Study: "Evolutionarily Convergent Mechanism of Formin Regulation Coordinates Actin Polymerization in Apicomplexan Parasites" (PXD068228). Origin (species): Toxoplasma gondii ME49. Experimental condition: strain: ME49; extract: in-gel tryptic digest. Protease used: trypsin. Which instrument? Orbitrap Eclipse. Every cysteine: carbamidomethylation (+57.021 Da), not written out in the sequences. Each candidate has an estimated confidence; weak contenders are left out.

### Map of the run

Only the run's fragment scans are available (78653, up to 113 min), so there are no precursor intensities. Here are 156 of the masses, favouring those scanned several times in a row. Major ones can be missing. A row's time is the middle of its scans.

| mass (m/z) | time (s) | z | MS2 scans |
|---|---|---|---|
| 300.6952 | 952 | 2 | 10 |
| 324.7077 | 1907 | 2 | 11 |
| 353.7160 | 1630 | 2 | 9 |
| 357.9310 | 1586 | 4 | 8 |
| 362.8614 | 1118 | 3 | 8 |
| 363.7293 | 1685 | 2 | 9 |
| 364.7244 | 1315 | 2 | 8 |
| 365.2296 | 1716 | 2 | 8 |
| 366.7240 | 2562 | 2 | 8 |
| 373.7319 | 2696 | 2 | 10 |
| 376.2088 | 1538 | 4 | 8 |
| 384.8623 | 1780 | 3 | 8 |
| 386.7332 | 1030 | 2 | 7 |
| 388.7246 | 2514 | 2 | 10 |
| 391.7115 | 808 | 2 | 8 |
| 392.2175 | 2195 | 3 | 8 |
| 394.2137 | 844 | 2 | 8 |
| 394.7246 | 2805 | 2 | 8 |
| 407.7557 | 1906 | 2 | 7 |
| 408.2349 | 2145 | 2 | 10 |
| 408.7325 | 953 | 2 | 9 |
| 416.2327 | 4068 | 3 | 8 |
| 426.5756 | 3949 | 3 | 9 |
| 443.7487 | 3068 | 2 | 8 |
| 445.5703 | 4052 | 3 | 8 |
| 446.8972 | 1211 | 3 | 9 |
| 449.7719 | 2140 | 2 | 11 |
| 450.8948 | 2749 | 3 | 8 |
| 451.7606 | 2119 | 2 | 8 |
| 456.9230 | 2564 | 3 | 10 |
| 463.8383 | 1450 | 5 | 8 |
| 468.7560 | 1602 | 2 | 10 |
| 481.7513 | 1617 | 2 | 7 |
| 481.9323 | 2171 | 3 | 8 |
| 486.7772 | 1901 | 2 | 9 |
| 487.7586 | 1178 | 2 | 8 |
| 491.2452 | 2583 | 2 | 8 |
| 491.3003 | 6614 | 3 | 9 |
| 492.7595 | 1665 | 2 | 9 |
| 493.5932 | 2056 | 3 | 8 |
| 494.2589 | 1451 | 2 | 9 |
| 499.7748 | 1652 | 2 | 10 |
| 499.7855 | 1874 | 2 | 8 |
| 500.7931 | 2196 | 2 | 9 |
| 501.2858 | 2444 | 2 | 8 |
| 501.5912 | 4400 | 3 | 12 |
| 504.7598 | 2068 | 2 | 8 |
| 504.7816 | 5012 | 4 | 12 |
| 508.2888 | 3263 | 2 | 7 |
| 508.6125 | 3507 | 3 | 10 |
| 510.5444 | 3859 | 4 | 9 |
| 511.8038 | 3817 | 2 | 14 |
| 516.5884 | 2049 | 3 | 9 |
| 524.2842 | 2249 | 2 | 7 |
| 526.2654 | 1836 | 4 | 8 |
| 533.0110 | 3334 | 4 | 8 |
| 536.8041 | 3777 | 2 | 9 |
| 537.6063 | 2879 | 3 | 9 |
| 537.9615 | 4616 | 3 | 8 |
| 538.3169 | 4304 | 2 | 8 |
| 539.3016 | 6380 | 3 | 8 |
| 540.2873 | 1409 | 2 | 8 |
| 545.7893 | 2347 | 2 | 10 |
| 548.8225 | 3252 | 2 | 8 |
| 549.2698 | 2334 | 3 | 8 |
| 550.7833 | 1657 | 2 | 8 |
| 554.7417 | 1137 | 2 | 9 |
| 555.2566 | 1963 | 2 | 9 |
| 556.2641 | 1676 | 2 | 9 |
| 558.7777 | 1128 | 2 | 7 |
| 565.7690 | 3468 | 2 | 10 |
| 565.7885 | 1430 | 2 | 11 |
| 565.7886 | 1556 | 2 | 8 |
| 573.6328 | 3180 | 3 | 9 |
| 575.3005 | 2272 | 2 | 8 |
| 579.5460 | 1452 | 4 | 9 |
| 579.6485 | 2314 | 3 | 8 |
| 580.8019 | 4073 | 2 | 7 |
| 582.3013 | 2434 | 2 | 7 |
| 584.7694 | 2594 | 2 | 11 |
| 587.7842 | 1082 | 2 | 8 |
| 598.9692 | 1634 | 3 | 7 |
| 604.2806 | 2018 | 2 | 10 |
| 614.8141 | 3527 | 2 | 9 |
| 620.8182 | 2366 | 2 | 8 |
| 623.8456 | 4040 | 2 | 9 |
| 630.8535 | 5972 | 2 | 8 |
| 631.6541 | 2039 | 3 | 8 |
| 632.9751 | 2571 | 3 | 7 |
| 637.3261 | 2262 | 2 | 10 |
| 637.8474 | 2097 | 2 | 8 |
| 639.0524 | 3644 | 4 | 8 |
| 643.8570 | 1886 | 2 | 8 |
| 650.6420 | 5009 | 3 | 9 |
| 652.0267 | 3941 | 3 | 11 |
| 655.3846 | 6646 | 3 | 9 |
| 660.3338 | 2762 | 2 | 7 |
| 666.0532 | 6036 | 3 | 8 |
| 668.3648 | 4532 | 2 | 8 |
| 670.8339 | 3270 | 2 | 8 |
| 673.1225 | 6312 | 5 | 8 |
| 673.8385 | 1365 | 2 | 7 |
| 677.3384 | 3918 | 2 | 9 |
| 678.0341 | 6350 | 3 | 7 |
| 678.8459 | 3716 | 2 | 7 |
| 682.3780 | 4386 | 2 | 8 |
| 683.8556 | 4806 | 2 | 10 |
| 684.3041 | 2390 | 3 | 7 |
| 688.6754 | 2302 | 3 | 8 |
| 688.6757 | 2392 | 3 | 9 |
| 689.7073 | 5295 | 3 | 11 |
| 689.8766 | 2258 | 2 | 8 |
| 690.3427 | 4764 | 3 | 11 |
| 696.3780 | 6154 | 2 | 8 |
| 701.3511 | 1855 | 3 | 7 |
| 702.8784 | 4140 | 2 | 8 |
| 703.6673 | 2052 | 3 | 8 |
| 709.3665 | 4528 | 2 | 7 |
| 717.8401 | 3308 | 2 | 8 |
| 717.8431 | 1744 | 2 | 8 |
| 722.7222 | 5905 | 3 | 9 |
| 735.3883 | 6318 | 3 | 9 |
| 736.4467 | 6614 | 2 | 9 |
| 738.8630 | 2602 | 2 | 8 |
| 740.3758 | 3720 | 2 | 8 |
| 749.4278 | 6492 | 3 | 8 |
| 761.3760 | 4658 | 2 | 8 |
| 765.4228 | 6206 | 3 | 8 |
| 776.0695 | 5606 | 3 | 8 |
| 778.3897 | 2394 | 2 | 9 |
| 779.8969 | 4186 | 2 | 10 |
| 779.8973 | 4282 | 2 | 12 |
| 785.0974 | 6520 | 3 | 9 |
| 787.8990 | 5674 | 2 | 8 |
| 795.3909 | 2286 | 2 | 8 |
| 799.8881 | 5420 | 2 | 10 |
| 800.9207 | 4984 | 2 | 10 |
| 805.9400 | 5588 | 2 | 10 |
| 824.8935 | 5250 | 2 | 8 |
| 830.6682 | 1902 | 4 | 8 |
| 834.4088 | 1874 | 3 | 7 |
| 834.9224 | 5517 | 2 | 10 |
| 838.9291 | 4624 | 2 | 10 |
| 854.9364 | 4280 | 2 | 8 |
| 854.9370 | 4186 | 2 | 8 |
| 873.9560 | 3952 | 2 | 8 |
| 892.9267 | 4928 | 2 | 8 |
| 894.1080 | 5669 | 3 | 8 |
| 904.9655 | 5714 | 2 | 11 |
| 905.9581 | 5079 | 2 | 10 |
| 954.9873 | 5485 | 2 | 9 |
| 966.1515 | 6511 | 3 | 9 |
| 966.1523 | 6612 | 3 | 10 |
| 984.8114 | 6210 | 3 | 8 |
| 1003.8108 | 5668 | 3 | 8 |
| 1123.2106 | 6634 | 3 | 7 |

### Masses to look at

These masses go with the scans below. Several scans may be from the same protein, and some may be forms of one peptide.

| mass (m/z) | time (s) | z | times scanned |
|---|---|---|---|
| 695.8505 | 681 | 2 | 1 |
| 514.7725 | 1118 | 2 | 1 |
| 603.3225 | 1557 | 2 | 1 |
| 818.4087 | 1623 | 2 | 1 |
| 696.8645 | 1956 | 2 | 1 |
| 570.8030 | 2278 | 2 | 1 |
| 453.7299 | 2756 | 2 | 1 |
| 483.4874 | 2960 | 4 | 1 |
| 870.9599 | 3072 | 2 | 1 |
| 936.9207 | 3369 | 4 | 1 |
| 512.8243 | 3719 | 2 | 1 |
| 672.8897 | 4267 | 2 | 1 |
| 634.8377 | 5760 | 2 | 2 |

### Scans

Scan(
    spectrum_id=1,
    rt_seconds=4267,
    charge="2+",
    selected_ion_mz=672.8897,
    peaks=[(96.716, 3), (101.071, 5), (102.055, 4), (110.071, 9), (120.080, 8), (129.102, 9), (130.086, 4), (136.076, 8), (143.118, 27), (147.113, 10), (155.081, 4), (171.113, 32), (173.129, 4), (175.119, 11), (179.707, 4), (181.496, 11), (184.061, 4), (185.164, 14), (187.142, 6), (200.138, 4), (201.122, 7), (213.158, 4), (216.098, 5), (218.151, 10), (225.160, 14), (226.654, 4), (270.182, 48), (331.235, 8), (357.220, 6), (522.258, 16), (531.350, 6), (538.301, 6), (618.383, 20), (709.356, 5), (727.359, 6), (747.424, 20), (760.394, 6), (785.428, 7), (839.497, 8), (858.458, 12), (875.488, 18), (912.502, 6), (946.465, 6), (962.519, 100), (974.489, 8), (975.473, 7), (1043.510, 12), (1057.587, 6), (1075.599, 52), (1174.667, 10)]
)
Putative peptide: GLVLSQESSLLAK, probability 0.99
Source protein: Hydrolase, NUDIX family protein (TGME49_227450, S8GFM7)
Annotated peaks:
- 101.071: Imm-Q
- 102.055: Imm-E
- 129.102: y1-H2O
- 130.086: y1-NH3
- 143.118: a2
- 147.113: y1
- 171.113: b2
- 185.164: int. LV-CO
- 200.138: y2-H2O
- 201.122: y2-NH3
- 213.158: int. LV
- 216.098: int. SQ
- 218.151: y2
- 270.182: b3
- 331.235: y3
- 531.350: y5
- 538.301: y10^2+
- 618.383: y6
- 747.424: y7
- 858.458: y8-NH3
- 875.488: y8
- 962.519: y9
- 1057.587: y10-H2O
- 1075.599: y10
- 1174.667: y11

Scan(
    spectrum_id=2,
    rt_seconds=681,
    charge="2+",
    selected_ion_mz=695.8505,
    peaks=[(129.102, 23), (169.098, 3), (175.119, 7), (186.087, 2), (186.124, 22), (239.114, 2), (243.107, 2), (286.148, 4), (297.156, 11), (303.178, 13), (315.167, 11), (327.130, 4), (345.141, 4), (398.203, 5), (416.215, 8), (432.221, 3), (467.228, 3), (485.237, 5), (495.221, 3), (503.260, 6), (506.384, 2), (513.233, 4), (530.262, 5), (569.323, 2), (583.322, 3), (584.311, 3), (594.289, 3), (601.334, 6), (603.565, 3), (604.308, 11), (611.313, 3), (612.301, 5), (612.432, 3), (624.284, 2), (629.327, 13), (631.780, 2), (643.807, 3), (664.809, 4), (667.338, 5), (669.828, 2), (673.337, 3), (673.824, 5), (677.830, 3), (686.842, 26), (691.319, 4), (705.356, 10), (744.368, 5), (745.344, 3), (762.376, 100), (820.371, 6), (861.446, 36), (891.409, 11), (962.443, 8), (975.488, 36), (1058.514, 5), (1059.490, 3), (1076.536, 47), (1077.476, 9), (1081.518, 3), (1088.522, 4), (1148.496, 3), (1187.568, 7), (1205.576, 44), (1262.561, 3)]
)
Putative peptide: GKETNVGTTAEQR, probability 0.99
Source protein: Hydrolase, NUDIX family protein (TGME49_227450, S8GFM7)
Annotated peaks:
- 169.098: b2-NH3
- 175.119: y1
- 186.124: b2
- 286.148: y2-NH3
- 297.156: b3-H2O
- 303.178: y2
- 315.167: b3
- 327.130: int. ETN-H2O
- 345.141: int. ETN
- 398.203: b4-H2O
- 416.215: b4
- 432.221: y3
- 503.260: y4
- 513.233: b5-NH3
- 530.262: b5
- 594.289: y11-H2O^2+
- 601.334: a6
- 604.308: y5
- 611.313: b6-H2O
- 612.301: b6-NH3
- 629.327: b6
- 667.338: y12^2+
- 686.842: prec-H2O^2+
- 705.356: y6
- 744.368: y7-H2O
- 745.344: y7-NH3
- 762.376: y7
- 861.446: y8
- 975.488: y9
- 1058.514: y10-H2O
- 1076.536: y10
- 1088.522: b11
- 1187.568: y11-H2O
- 1205.576: y11

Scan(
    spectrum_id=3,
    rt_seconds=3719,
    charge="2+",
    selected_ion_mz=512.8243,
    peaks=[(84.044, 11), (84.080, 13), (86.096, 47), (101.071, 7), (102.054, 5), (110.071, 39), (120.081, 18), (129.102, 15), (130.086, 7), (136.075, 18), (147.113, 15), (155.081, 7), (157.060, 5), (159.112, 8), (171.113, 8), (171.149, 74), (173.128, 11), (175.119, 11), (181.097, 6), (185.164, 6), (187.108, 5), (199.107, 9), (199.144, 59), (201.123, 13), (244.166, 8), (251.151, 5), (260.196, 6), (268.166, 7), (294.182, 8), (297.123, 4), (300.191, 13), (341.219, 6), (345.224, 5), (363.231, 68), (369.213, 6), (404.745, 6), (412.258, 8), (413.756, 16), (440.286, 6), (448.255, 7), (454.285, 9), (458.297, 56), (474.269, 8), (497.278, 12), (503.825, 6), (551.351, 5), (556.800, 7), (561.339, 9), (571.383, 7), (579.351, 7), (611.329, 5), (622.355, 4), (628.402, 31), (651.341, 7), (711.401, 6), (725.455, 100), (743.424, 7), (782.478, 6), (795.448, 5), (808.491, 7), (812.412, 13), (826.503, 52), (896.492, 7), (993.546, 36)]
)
Putative peptide: VVTPGLPTLK, probability 0.99
Source protein: Hydrolase, NUDIX family protein (TGME49_227450, S8GFM7)
Annotated peaks:
- 84.080: Imm-K-NH3
- 86.096: Imm-L/I
- 129.102: y1-H2O
- 130.086: y1-NH3
- 147.113: y1
- 155.081: int. PG
- 171.113: int. GL
- 171.149: a2
- 173.128: int. VT-CO
- 181.097: int. TP-H2O
- 199.107: int. TP
- 199.144: b2
- 201.123: int. VT
- 260.196: y2
- 268.166: int. PGL
- 300.191: b3
- 363.231: y7^2+
- 369.213: int. TPGL
- 404.745: y8-H2O^2+
- 413.756: y8^2+
- 440.286: y4-H2O
- 454.285: y9-H2O^2+
- 458.297: y4
- 571.383: y5
- 579.351: int. PGLPTL
- 628.402: y6
- 725.455: y7
- 808.491: y8-H2O
- 826.503: y8

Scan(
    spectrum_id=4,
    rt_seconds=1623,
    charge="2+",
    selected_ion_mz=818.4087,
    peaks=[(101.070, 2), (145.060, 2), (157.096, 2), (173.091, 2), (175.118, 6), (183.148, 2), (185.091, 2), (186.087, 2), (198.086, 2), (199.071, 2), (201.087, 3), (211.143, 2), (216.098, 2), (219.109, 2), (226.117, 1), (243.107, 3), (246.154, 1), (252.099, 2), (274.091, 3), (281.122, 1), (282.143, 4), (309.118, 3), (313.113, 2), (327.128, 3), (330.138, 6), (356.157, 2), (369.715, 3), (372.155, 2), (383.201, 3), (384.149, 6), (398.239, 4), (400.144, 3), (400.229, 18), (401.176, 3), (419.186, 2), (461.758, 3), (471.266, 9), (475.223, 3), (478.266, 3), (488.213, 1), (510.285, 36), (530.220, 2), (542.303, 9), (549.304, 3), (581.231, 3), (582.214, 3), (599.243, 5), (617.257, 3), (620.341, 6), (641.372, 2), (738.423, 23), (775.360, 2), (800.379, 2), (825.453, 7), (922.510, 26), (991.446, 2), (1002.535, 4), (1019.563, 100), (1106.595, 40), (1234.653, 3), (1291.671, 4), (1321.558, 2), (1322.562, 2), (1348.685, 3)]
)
Putative peptide: EASGGQSPPSPVAAPQR, probability 0.99
Source protein: Hydrolase, NUDIX family protein (TGME49_227450, S8GFM7)
Annotated peaks:
- 101.070: Imm-Q
- 145.060: int. SG
- 157.096: int. SP-CO
- 173.091: a2
- 175.118: y1
- 185.091: int. SP
- 186.087: int. GQ
- 198.086: int. QS-H2O
- 201.087: b2
- 216.098: int. QS
- 226.117: int. PQ
- 243.107: int. GGQ
- 282.143: int. SPP
- 327.128: b4-H2O
- 330.138: int. SGGQ
- 383.201: y3-NH3
- 384.149: b5-H2O
- 400.229: y3
- 461.758: y9^2+
- 471.266: y4
- 478.266: int. PPSPV
- 510.285: y10^2+
- 530.220: b6
- 542.303: y5
- 549.304: int. PPSPVA
- 599.243: b7-H2O
- 617.257: b7
- 641.372: y6
- 738.423: y7
- 825.453: y8
- 922.510: y9
- 1002.535: y10-NH3
- 1019.563: y10
- 1106.595: y11
- 1234.653: y12
- 1291.671: y13
- 1348.685: y14

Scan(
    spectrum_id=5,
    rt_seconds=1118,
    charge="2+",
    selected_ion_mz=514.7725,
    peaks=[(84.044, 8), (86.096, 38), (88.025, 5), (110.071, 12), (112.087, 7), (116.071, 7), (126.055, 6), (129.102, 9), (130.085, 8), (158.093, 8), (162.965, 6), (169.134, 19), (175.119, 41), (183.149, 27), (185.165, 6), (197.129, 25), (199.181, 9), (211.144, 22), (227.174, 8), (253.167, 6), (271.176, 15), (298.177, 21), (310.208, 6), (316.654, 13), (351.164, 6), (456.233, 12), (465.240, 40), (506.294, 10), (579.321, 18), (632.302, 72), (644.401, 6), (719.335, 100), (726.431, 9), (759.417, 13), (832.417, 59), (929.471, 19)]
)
Putative peptide: VPLSPSSGER, probability 0.99
Source protein: Hydrolase, NUDIX family protein (TGME49_227450, S8GFM7)
Annotated peaks:
- 84.044: Imm-E-H2O
- 86.096: Imm-L/I
- 112.087: Imm-R-NH3
- 158.093: y1-NH3
- 169.134: a2
- 175.119: y1
- 183.149: int. PL-CO
- 197.129: b2
- 211.144: int. PL
- 298.177: int. PLS
- 316.654: y6^2+
- 351.164: y7-H2O^2+
- 456.233: y9-H2O^2+
- 465.240: y9^2+
- 632.302: y6
- 719.335: y7
- 832.417: y8
- 929.471: y9

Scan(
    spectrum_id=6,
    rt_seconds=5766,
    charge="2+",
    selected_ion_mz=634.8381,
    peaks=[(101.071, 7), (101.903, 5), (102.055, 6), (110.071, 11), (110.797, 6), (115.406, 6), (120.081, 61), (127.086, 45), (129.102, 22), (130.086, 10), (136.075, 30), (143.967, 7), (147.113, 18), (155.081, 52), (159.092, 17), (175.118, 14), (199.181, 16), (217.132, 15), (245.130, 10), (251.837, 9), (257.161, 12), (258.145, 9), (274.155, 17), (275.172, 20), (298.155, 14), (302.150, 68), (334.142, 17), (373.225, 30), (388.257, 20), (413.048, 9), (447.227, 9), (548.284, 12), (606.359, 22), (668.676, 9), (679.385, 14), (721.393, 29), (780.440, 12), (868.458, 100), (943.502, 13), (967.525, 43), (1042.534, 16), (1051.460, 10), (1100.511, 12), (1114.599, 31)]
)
Putative peptide: GPFVFDAFLQK, probability 0.99
Source protein: Hydrolase, NUDIX family protein (TGME49_227450, S8GFM7)
Annotated peaks:
- 101.071: Imm-Q
- 120.081: Imm-F
- 127.086: a2
- 129.102: y1-H2O
- 130.086: y1-NH3
- 147.113: y1
- 155.081: b2
- 217.132: int. PF-CO
- 245.130: int. PF
- 257.161: y2-H2O
- 258.145: y2-NH3
- 274.155: a3
- 275.172: y2
- 302.150: b3
- 334.142: int. FDA
- 388.257: y3
- 447.227: int. DAFL
- 548.284: b5
- 606.359: y5
- 721.393: y6
- 868.458: y7
- 967.525: y8
- 1114.599: y9

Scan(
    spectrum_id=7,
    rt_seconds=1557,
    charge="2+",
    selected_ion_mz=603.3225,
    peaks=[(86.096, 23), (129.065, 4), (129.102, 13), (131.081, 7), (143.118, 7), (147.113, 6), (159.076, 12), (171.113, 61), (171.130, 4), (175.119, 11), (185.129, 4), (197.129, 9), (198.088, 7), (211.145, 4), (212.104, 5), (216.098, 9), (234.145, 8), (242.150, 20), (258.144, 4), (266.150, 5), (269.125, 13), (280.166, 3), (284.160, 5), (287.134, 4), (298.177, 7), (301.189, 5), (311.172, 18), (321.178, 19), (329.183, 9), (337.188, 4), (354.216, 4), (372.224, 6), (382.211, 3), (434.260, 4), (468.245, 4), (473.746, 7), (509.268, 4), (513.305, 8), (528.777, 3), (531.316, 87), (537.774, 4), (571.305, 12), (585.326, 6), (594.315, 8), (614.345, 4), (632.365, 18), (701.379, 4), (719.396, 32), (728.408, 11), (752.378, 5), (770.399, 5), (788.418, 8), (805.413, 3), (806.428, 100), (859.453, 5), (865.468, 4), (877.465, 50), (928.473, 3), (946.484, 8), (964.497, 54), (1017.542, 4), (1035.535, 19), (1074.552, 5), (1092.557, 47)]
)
Putative peptide: LGASASSTPLSSK, probability 0.99
Source protein: Hydrolase, NUDIX family protein (TGME49_227450, S8GFM7)
Annotated peaks:
- 86.096: Imm-L/I
- 129.065: int. GA
- 129.102: y1-H2O
- 131.081: int. AS-CO
- 143.118: a2
- 147.113: y1
- 159.076: int. AS
- 171.113: b2
- 198.088: int. GAS-H2O
- 211.145: int. PL
- 216.098: int. GAS
- 234.145: y2
- 242.150: b3
- 280.166: int. PLS-H2O
- 287.134: int. GASA
- 298.177: int. PLS
- 301.189: a4
- 311.172: b4-H2O
- 321.178: y3
- 329.183: b4
- 382.211: b5-H2O
- 434.260: y4
- 473.746: y10-H2O^2+
- 509.268: y11-H2O^2+
- 513.305: y5-H2O
- 531.316: y5
- 537.774: y12-H2O^2+
- 594.315: prec-H2O^2+
- 632.365: y6
- 701.379: y7-H2O
- 719.396: y7
- 788.418: y8-H2O
- 806.428: y8
- 859.453: y9-H2O
- 877.465: y9
- 946.484: y10-H2O
- 964.497: y10
- 1035.535: y11
- 1074.552: y12-H2O
- 1092.557: y12

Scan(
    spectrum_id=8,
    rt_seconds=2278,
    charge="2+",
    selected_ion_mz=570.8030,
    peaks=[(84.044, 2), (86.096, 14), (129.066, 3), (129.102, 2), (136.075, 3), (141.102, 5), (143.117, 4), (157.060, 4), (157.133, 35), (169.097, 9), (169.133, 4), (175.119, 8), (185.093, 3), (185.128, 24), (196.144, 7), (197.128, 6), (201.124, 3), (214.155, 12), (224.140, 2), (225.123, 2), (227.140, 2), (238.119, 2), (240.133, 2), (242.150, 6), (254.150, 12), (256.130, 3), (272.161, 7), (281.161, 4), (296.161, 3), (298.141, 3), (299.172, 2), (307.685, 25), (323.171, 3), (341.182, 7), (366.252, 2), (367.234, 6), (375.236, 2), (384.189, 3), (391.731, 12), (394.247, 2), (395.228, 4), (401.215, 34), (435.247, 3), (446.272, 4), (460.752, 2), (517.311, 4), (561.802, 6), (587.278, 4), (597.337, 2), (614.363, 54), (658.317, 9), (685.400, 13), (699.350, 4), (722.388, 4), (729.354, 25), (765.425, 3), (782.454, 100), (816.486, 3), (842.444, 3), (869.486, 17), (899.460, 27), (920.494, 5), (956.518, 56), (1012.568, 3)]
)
Putative peptide: QIGIAAADPER, probability 0.99
Source protein: Hydrolase, NUDIX family protein (TGME49_227450, S8GFM7)
Annotated peaks:
- 84.044: Imm-E-H2O
- 86.096: Imm-L/I
- 175.119: y1
- 214.155: a2
- 224.140: b2-H2O
- 225.123: b2-NH3
- 242.150: b2
- 281.161: b3-H2O
- 299.172: b3
- 384.189: y3-NH3
- 394.247: b4-H2O
- 395.228: b4-NH3
- 401.215: y3
- 561.802: prec-H2O^2+
- 587.278: y5
- 658.317: y6
- 722.388: b8-H2O
- 729.354: y7
- 842.444: y8
- 899.460: y9
Apparently also in the isolation window: ALSSPAPAASLR (2+), giving b2 185.128, b3 272.161, y3 375.236, y4 446.272, y5 517.311, y6 614.363, y7 685.400, y8 782.454, y9 869.486, y10 956.518

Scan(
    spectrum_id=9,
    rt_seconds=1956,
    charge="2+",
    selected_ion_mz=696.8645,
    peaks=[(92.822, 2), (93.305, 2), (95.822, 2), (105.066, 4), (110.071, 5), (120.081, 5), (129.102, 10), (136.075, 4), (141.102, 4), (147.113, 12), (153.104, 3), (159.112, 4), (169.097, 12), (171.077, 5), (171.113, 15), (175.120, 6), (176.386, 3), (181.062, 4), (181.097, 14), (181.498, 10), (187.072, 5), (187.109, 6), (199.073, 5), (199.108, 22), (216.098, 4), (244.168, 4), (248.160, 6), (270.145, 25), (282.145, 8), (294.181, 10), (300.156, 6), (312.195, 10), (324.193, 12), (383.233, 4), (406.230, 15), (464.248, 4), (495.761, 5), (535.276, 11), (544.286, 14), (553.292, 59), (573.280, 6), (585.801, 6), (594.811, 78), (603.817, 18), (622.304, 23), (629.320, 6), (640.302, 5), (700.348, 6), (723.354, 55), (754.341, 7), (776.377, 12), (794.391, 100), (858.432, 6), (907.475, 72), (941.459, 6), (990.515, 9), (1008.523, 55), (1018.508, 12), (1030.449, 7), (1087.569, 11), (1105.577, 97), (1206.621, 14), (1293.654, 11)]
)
Putative peptide: VSTPTLATSEGTTK, probability 0.99
Source protein: Hydrolase, NUDIX family protein (TGME49_227450, S8GFM7)
Annotated peaks:
- 129.102: y1-H2O
- 147.113: y1
- 159.112: a2
- 169.097: b2-H2O
- 171.113: int. TP-CO
- 181.097: int. TP-H2O
- 187.072: int. EG
- 187.109: b2
- 199.108: int. TP
- 248.160: y2
- 270.145: b3-H2O
- 282.145: int. TPT-H2O
- 294.181: int. PTL-H2O
- 300.156: int. TPT
- 312.195: int. PTL
- 383.233: int. PTLA
- 406.230: y4
- 495.761: y10-H2O^2+
- 535.276: y5
- 544.286: y11-H2O^2+
- 553.292: y11^2+
- 594.811: y12-H2O^2+
- 603.817: y12^2+
- 622.304: y6
- 723.354: y7
- 776.377: y8-H2O
- 794.391: y8
- 907.475: y9
- 990.515: y10-H2O
- 1008.523: y10
- 1087.569: y11-H2O
- 1105.577: y11
- 1206.621: y12
- 1293.654: y13

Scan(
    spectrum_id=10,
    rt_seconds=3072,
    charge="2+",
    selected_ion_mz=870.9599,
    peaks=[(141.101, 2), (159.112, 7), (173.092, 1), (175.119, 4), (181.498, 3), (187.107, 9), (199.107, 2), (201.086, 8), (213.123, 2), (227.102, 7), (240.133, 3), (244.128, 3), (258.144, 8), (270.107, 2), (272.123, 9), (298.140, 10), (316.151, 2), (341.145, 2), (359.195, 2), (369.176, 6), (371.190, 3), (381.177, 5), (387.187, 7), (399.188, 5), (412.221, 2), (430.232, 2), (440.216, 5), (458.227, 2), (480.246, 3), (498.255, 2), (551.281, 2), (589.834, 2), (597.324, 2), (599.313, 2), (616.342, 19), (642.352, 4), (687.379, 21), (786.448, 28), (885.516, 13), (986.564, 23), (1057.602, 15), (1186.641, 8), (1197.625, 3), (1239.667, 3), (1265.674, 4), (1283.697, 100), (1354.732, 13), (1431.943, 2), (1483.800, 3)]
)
Putative peptide: SVAEAPEATVVAPTTAAR, probability 0.99
Source protein: Hydrolase, NUDIX family protein (TGME49_227450, S8GFM7)
Annotated peaks:
- 159.112: a2
- 173.092: int. AT
- 175.119: y1
- 187.107: b2
- 199.107: int. PT
- 201.086: int. AE
- 227.102: int. PE
- 240.133: b3-H2O
- 244.128: int. TAA
- 258.144: b3
- 272.123: int. AEA
- 298.140: int. EAP
- 359.195: a4
- 369.176: b4-H2O
- 371.190: int. VAEA
- 387.187: b4
- 399.188: int. PEAT
- 430.232: a5
- 440.216: b5-H2O
- 458.227: b5
- 498.255: int. PEATV
- 597.324: int. PEATVV
- 599.313: y6-NH3
- 616.342: y6
- 642.352: y13^2+
- 687.379: y7
- 786.448: y8
- 885.516: y9
- 986.564: y10
- 1057.602: y11
- 1186.641: y12
- 1283.697: y13
- 1354.732: y14

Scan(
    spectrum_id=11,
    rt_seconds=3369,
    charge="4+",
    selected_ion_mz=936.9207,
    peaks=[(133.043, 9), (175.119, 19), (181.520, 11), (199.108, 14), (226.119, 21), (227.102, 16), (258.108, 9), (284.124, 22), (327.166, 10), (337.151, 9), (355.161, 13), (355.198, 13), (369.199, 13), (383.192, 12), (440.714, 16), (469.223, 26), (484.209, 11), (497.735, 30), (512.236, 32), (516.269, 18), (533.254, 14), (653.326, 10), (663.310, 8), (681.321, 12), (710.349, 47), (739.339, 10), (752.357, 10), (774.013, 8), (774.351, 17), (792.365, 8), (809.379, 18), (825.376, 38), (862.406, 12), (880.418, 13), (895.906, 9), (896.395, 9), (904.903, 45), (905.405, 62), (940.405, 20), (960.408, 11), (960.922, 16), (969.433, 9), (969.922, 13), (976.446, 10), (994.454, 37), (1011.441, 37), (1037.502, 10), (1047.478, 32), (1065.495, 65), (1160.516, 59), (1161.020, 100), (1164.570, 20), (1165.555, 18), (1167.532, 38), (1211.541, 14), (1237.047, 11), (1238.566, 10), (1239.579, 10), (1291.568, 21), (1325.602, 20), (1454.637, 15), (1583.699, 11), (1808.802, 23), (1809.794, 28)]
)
Putative peptide: TPQPAGEAGAGGAVCTPEGVEPQEESAGVADDGHFGHR, probability 0.85; PTQPAGEAGAGGAVCTPEGVEPQEESAGVADDGHFGHR, probability 0.15
Source protein: Hydrolase, NUDIX family protein (TGME49_227450, S8GFM7)
Annotated peaks (best match):
- 133.043: Imm-C(cam)
- 175.119: y1
- 199.108: b2
- 226.119: int. PQ
- 227.102: int. PE
- 258.108: int. QE
- 284.124: int. PEG
- 327.166: b3
- 337.151: int. EPQ-H2O
- 355.161: int. EPQ
- 369.199: y3
- 383.192: int. PEGV
- 512.236: int. PEGVE
- 516.269: y4
- 653.326: y5
- 663.310: y13^2+
- 681.321: b7
- 710.349: y6
- 752.357: b8
- 774.013: y22^3+
- 774.351: y22^3+ iso1
- 809.379: b9
- 825.376: y7
- 862.406: b10-H2O
- 880.418: b10
- 895.906: y17-H2O^2+
- 896.395: y17-NH3^2+
- 904.903: y17^2+
- 905.405: y17^2+ iso1
- 940.405: y8
- 960.408: y18-H2O^2+
- 969.433: y18^2+
- 976.446: b12-H2O
- 994.454: b12
- 1011.441: y9
- 1037.502: a13
- 1047.478: y20^2+
- 1065.495: b13
- 1160.516: y22^2+
- 1161.020: y22^2+ iso1
- 1164.570: b14
- 1167.532: y11
- 1238.566: y12
- 1239.579: y12 iso1
- 1325.602: y13
- 1454.637: y14
- 1583.699: y15
- 1808.802: y17
- 1809.794: y17 iso1

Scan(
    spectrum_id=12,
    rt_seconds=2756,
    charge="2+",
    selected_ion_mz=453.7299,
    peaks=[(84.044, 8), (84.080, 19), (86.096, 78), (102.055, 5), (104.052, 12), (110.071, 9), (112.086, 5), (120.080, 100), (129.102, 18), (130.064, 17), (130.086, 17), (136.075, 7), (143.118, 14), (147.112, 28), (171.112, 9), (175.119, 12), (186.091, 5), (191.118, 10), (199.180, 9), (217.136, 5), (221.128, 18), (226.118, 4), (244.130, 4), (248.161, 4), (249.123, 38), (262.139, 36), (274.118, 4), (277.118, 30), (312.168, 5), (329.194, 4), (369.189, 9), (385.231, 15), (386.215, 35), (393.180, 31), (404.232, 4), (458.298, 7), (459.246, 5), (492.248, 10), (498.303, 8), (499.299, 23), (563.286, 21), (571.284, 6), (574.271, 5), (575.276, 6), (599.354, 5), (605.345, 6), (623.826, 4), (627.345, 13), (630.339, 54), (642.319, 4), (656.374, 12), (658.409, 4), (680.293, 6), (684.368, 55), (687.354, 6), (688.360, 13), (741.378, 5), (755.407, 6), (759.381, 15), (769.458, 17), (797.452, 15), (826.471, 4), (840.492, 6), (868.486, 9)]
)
Putative peptide: FEMLGPGR, probability 0.99
Source protein: Hydrolase, NUDIX family protein (TGME49_227450, S8GFM7)
Annotated peaks:
- 84.044: Imm-E-H2O
- 86.096: Imm-L/I
- 102.055: Imm-E
- 104.052: Imm-M
- 112.086: Imm-R-NH3
- 120.080: Imm-F
- 143.118: int. LG-CO
- 171.112: int. LG
- 175.119: y1
- 249.123: a2
- 277.118: b2
- 312.168: y3-NH3
- 329.194: y3
- 369.189: y4-NH3
- 386.215: y4
- 499.299: y5
- 630.339: y6
- 741.378: y7-H2O
- 759.381: y7

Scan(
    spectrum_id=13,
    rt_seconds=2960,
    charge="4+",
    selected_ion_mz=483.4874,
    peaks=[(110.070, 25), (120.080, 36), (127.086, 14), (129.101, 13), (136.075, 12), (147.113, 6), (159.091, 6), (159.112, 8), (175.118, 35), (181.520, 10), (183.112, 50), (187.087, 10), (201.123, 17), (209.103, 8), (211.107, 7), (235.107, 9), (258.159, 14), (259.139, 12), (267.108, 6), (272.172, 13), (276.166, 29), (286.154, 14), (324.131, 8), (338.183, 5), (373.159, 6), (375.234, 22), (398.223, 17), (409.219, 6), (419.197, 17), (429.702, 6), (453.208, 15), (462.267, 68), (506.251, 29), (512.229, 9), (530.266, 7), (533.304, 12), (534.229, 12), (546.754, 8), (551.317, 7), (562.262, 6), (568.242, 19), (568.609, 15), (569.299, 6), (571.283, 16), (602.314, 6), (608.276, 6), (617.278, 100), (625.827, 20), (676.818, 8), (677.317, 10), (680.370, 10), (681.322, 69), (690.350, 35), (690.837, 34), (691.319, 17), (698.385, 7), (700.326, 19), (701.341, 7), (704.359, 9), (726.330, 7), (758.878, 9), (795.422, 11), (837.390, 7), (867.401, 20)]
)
Putative peptide: EVDAHEGLREDFASVTR, probability 0.99
Source protein: Hydrolase, NUDIX family protein (TGME49_227450, S8GFM7)
Annotated peaks:
- 110.070: Imm-H
- 120.080: Imm-F
- 175.118: y1
- 201.123: a2
- 209.103: int. AH
- 211.107: b2-H2O
- 258.159: y2-H2O
- 259.139: y2-NH3
- 267.108: int. HE
- 276.166: y2
- 324.131: int. DAH
- 375.234: y3
- 462.267: y4
- 506.251: y13^3+
- 533.304: y5
- 534.229: b5-H2O
- 617.278: b11-H2O^2+
- 625.827: y11^2+
- 680.370: y6
- 690.350: y12^2+
- 726.330: b13-H2O^2+
- 758.878: y13^2+

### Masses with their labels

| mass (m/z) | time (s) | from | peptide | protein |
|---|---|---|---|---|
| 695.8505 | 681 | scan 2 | GKETNVGTTAEQR | Hydrolase, NUDIX family protein (S8GFM7) |
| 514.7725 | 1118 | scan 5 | VPLSPSSGER | Hydrolase, NUDIX family protein (S8GFM7) |
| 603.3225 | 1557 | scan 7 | LGASASSTPLSSK | Hydrolase, NUDIX family protein (S8GFM7) |
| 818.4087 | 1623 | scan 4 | EASGGQSPPSPVAAPQR | Hydrolase, NUDIX family protein (S8GFM7) |
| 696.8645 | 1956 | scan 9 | VSTPTLATSEGTTK | Hydrolase, NUDIX family protein (S8GFM7) |
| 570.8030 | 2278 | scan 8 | QIGIAAADPER | Hydrolase, NUDIX family protein (S8GFM7) |
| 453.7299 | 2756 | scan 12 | FEMLGPGR | Hydrolase, NUDIX family protein (S8GFM7) |
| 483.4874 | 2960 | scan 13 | EVDAHEGLREDFASVTR | Hydrolase, NUDIX family protein (S8GFM7) |
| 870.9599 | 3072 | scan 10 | SVAEAPEATVVAPTTAAR | Hydrolase, NUDIX family protein (S8GFM7) |
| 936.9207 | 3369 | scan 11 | TPQPAGEAGAGGAVCTPEGVEPQEESAGVADDGHFGHR | Hydrolase, NUDIX family protein (S8GFM7) |
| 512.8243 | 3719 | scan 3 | VVTPGLPTLK | Hydrolase, NUDIX family protein (S8GFM7) |
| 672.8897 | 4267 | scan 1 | GLVLSQESSLLAK | Hydrolase, NUDIX family protein (S8GFM7) |
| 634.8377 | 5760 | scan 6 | GPFVFDAFLQK | Hydrolase, NUDIX family protein (S8GFM7) |

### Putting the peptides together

- Scans 1, 2, 3, 4, 5, 6, 7, 8, 9, 10, 11, 12 and 13: 13 peptides of Hydrolase, NUDIX family protein (TGME49_227450, S8GFM7). These scans cover residues 1074-1111, 1175-1184, 1233-1249, 1376-1386, 1438-1450, 1480-1489, 1535-1547, 1563-1580, 1588-1598, 1605-1617, 1633-1646, 1674-1681 and 1786-1802 of its 2063 residues.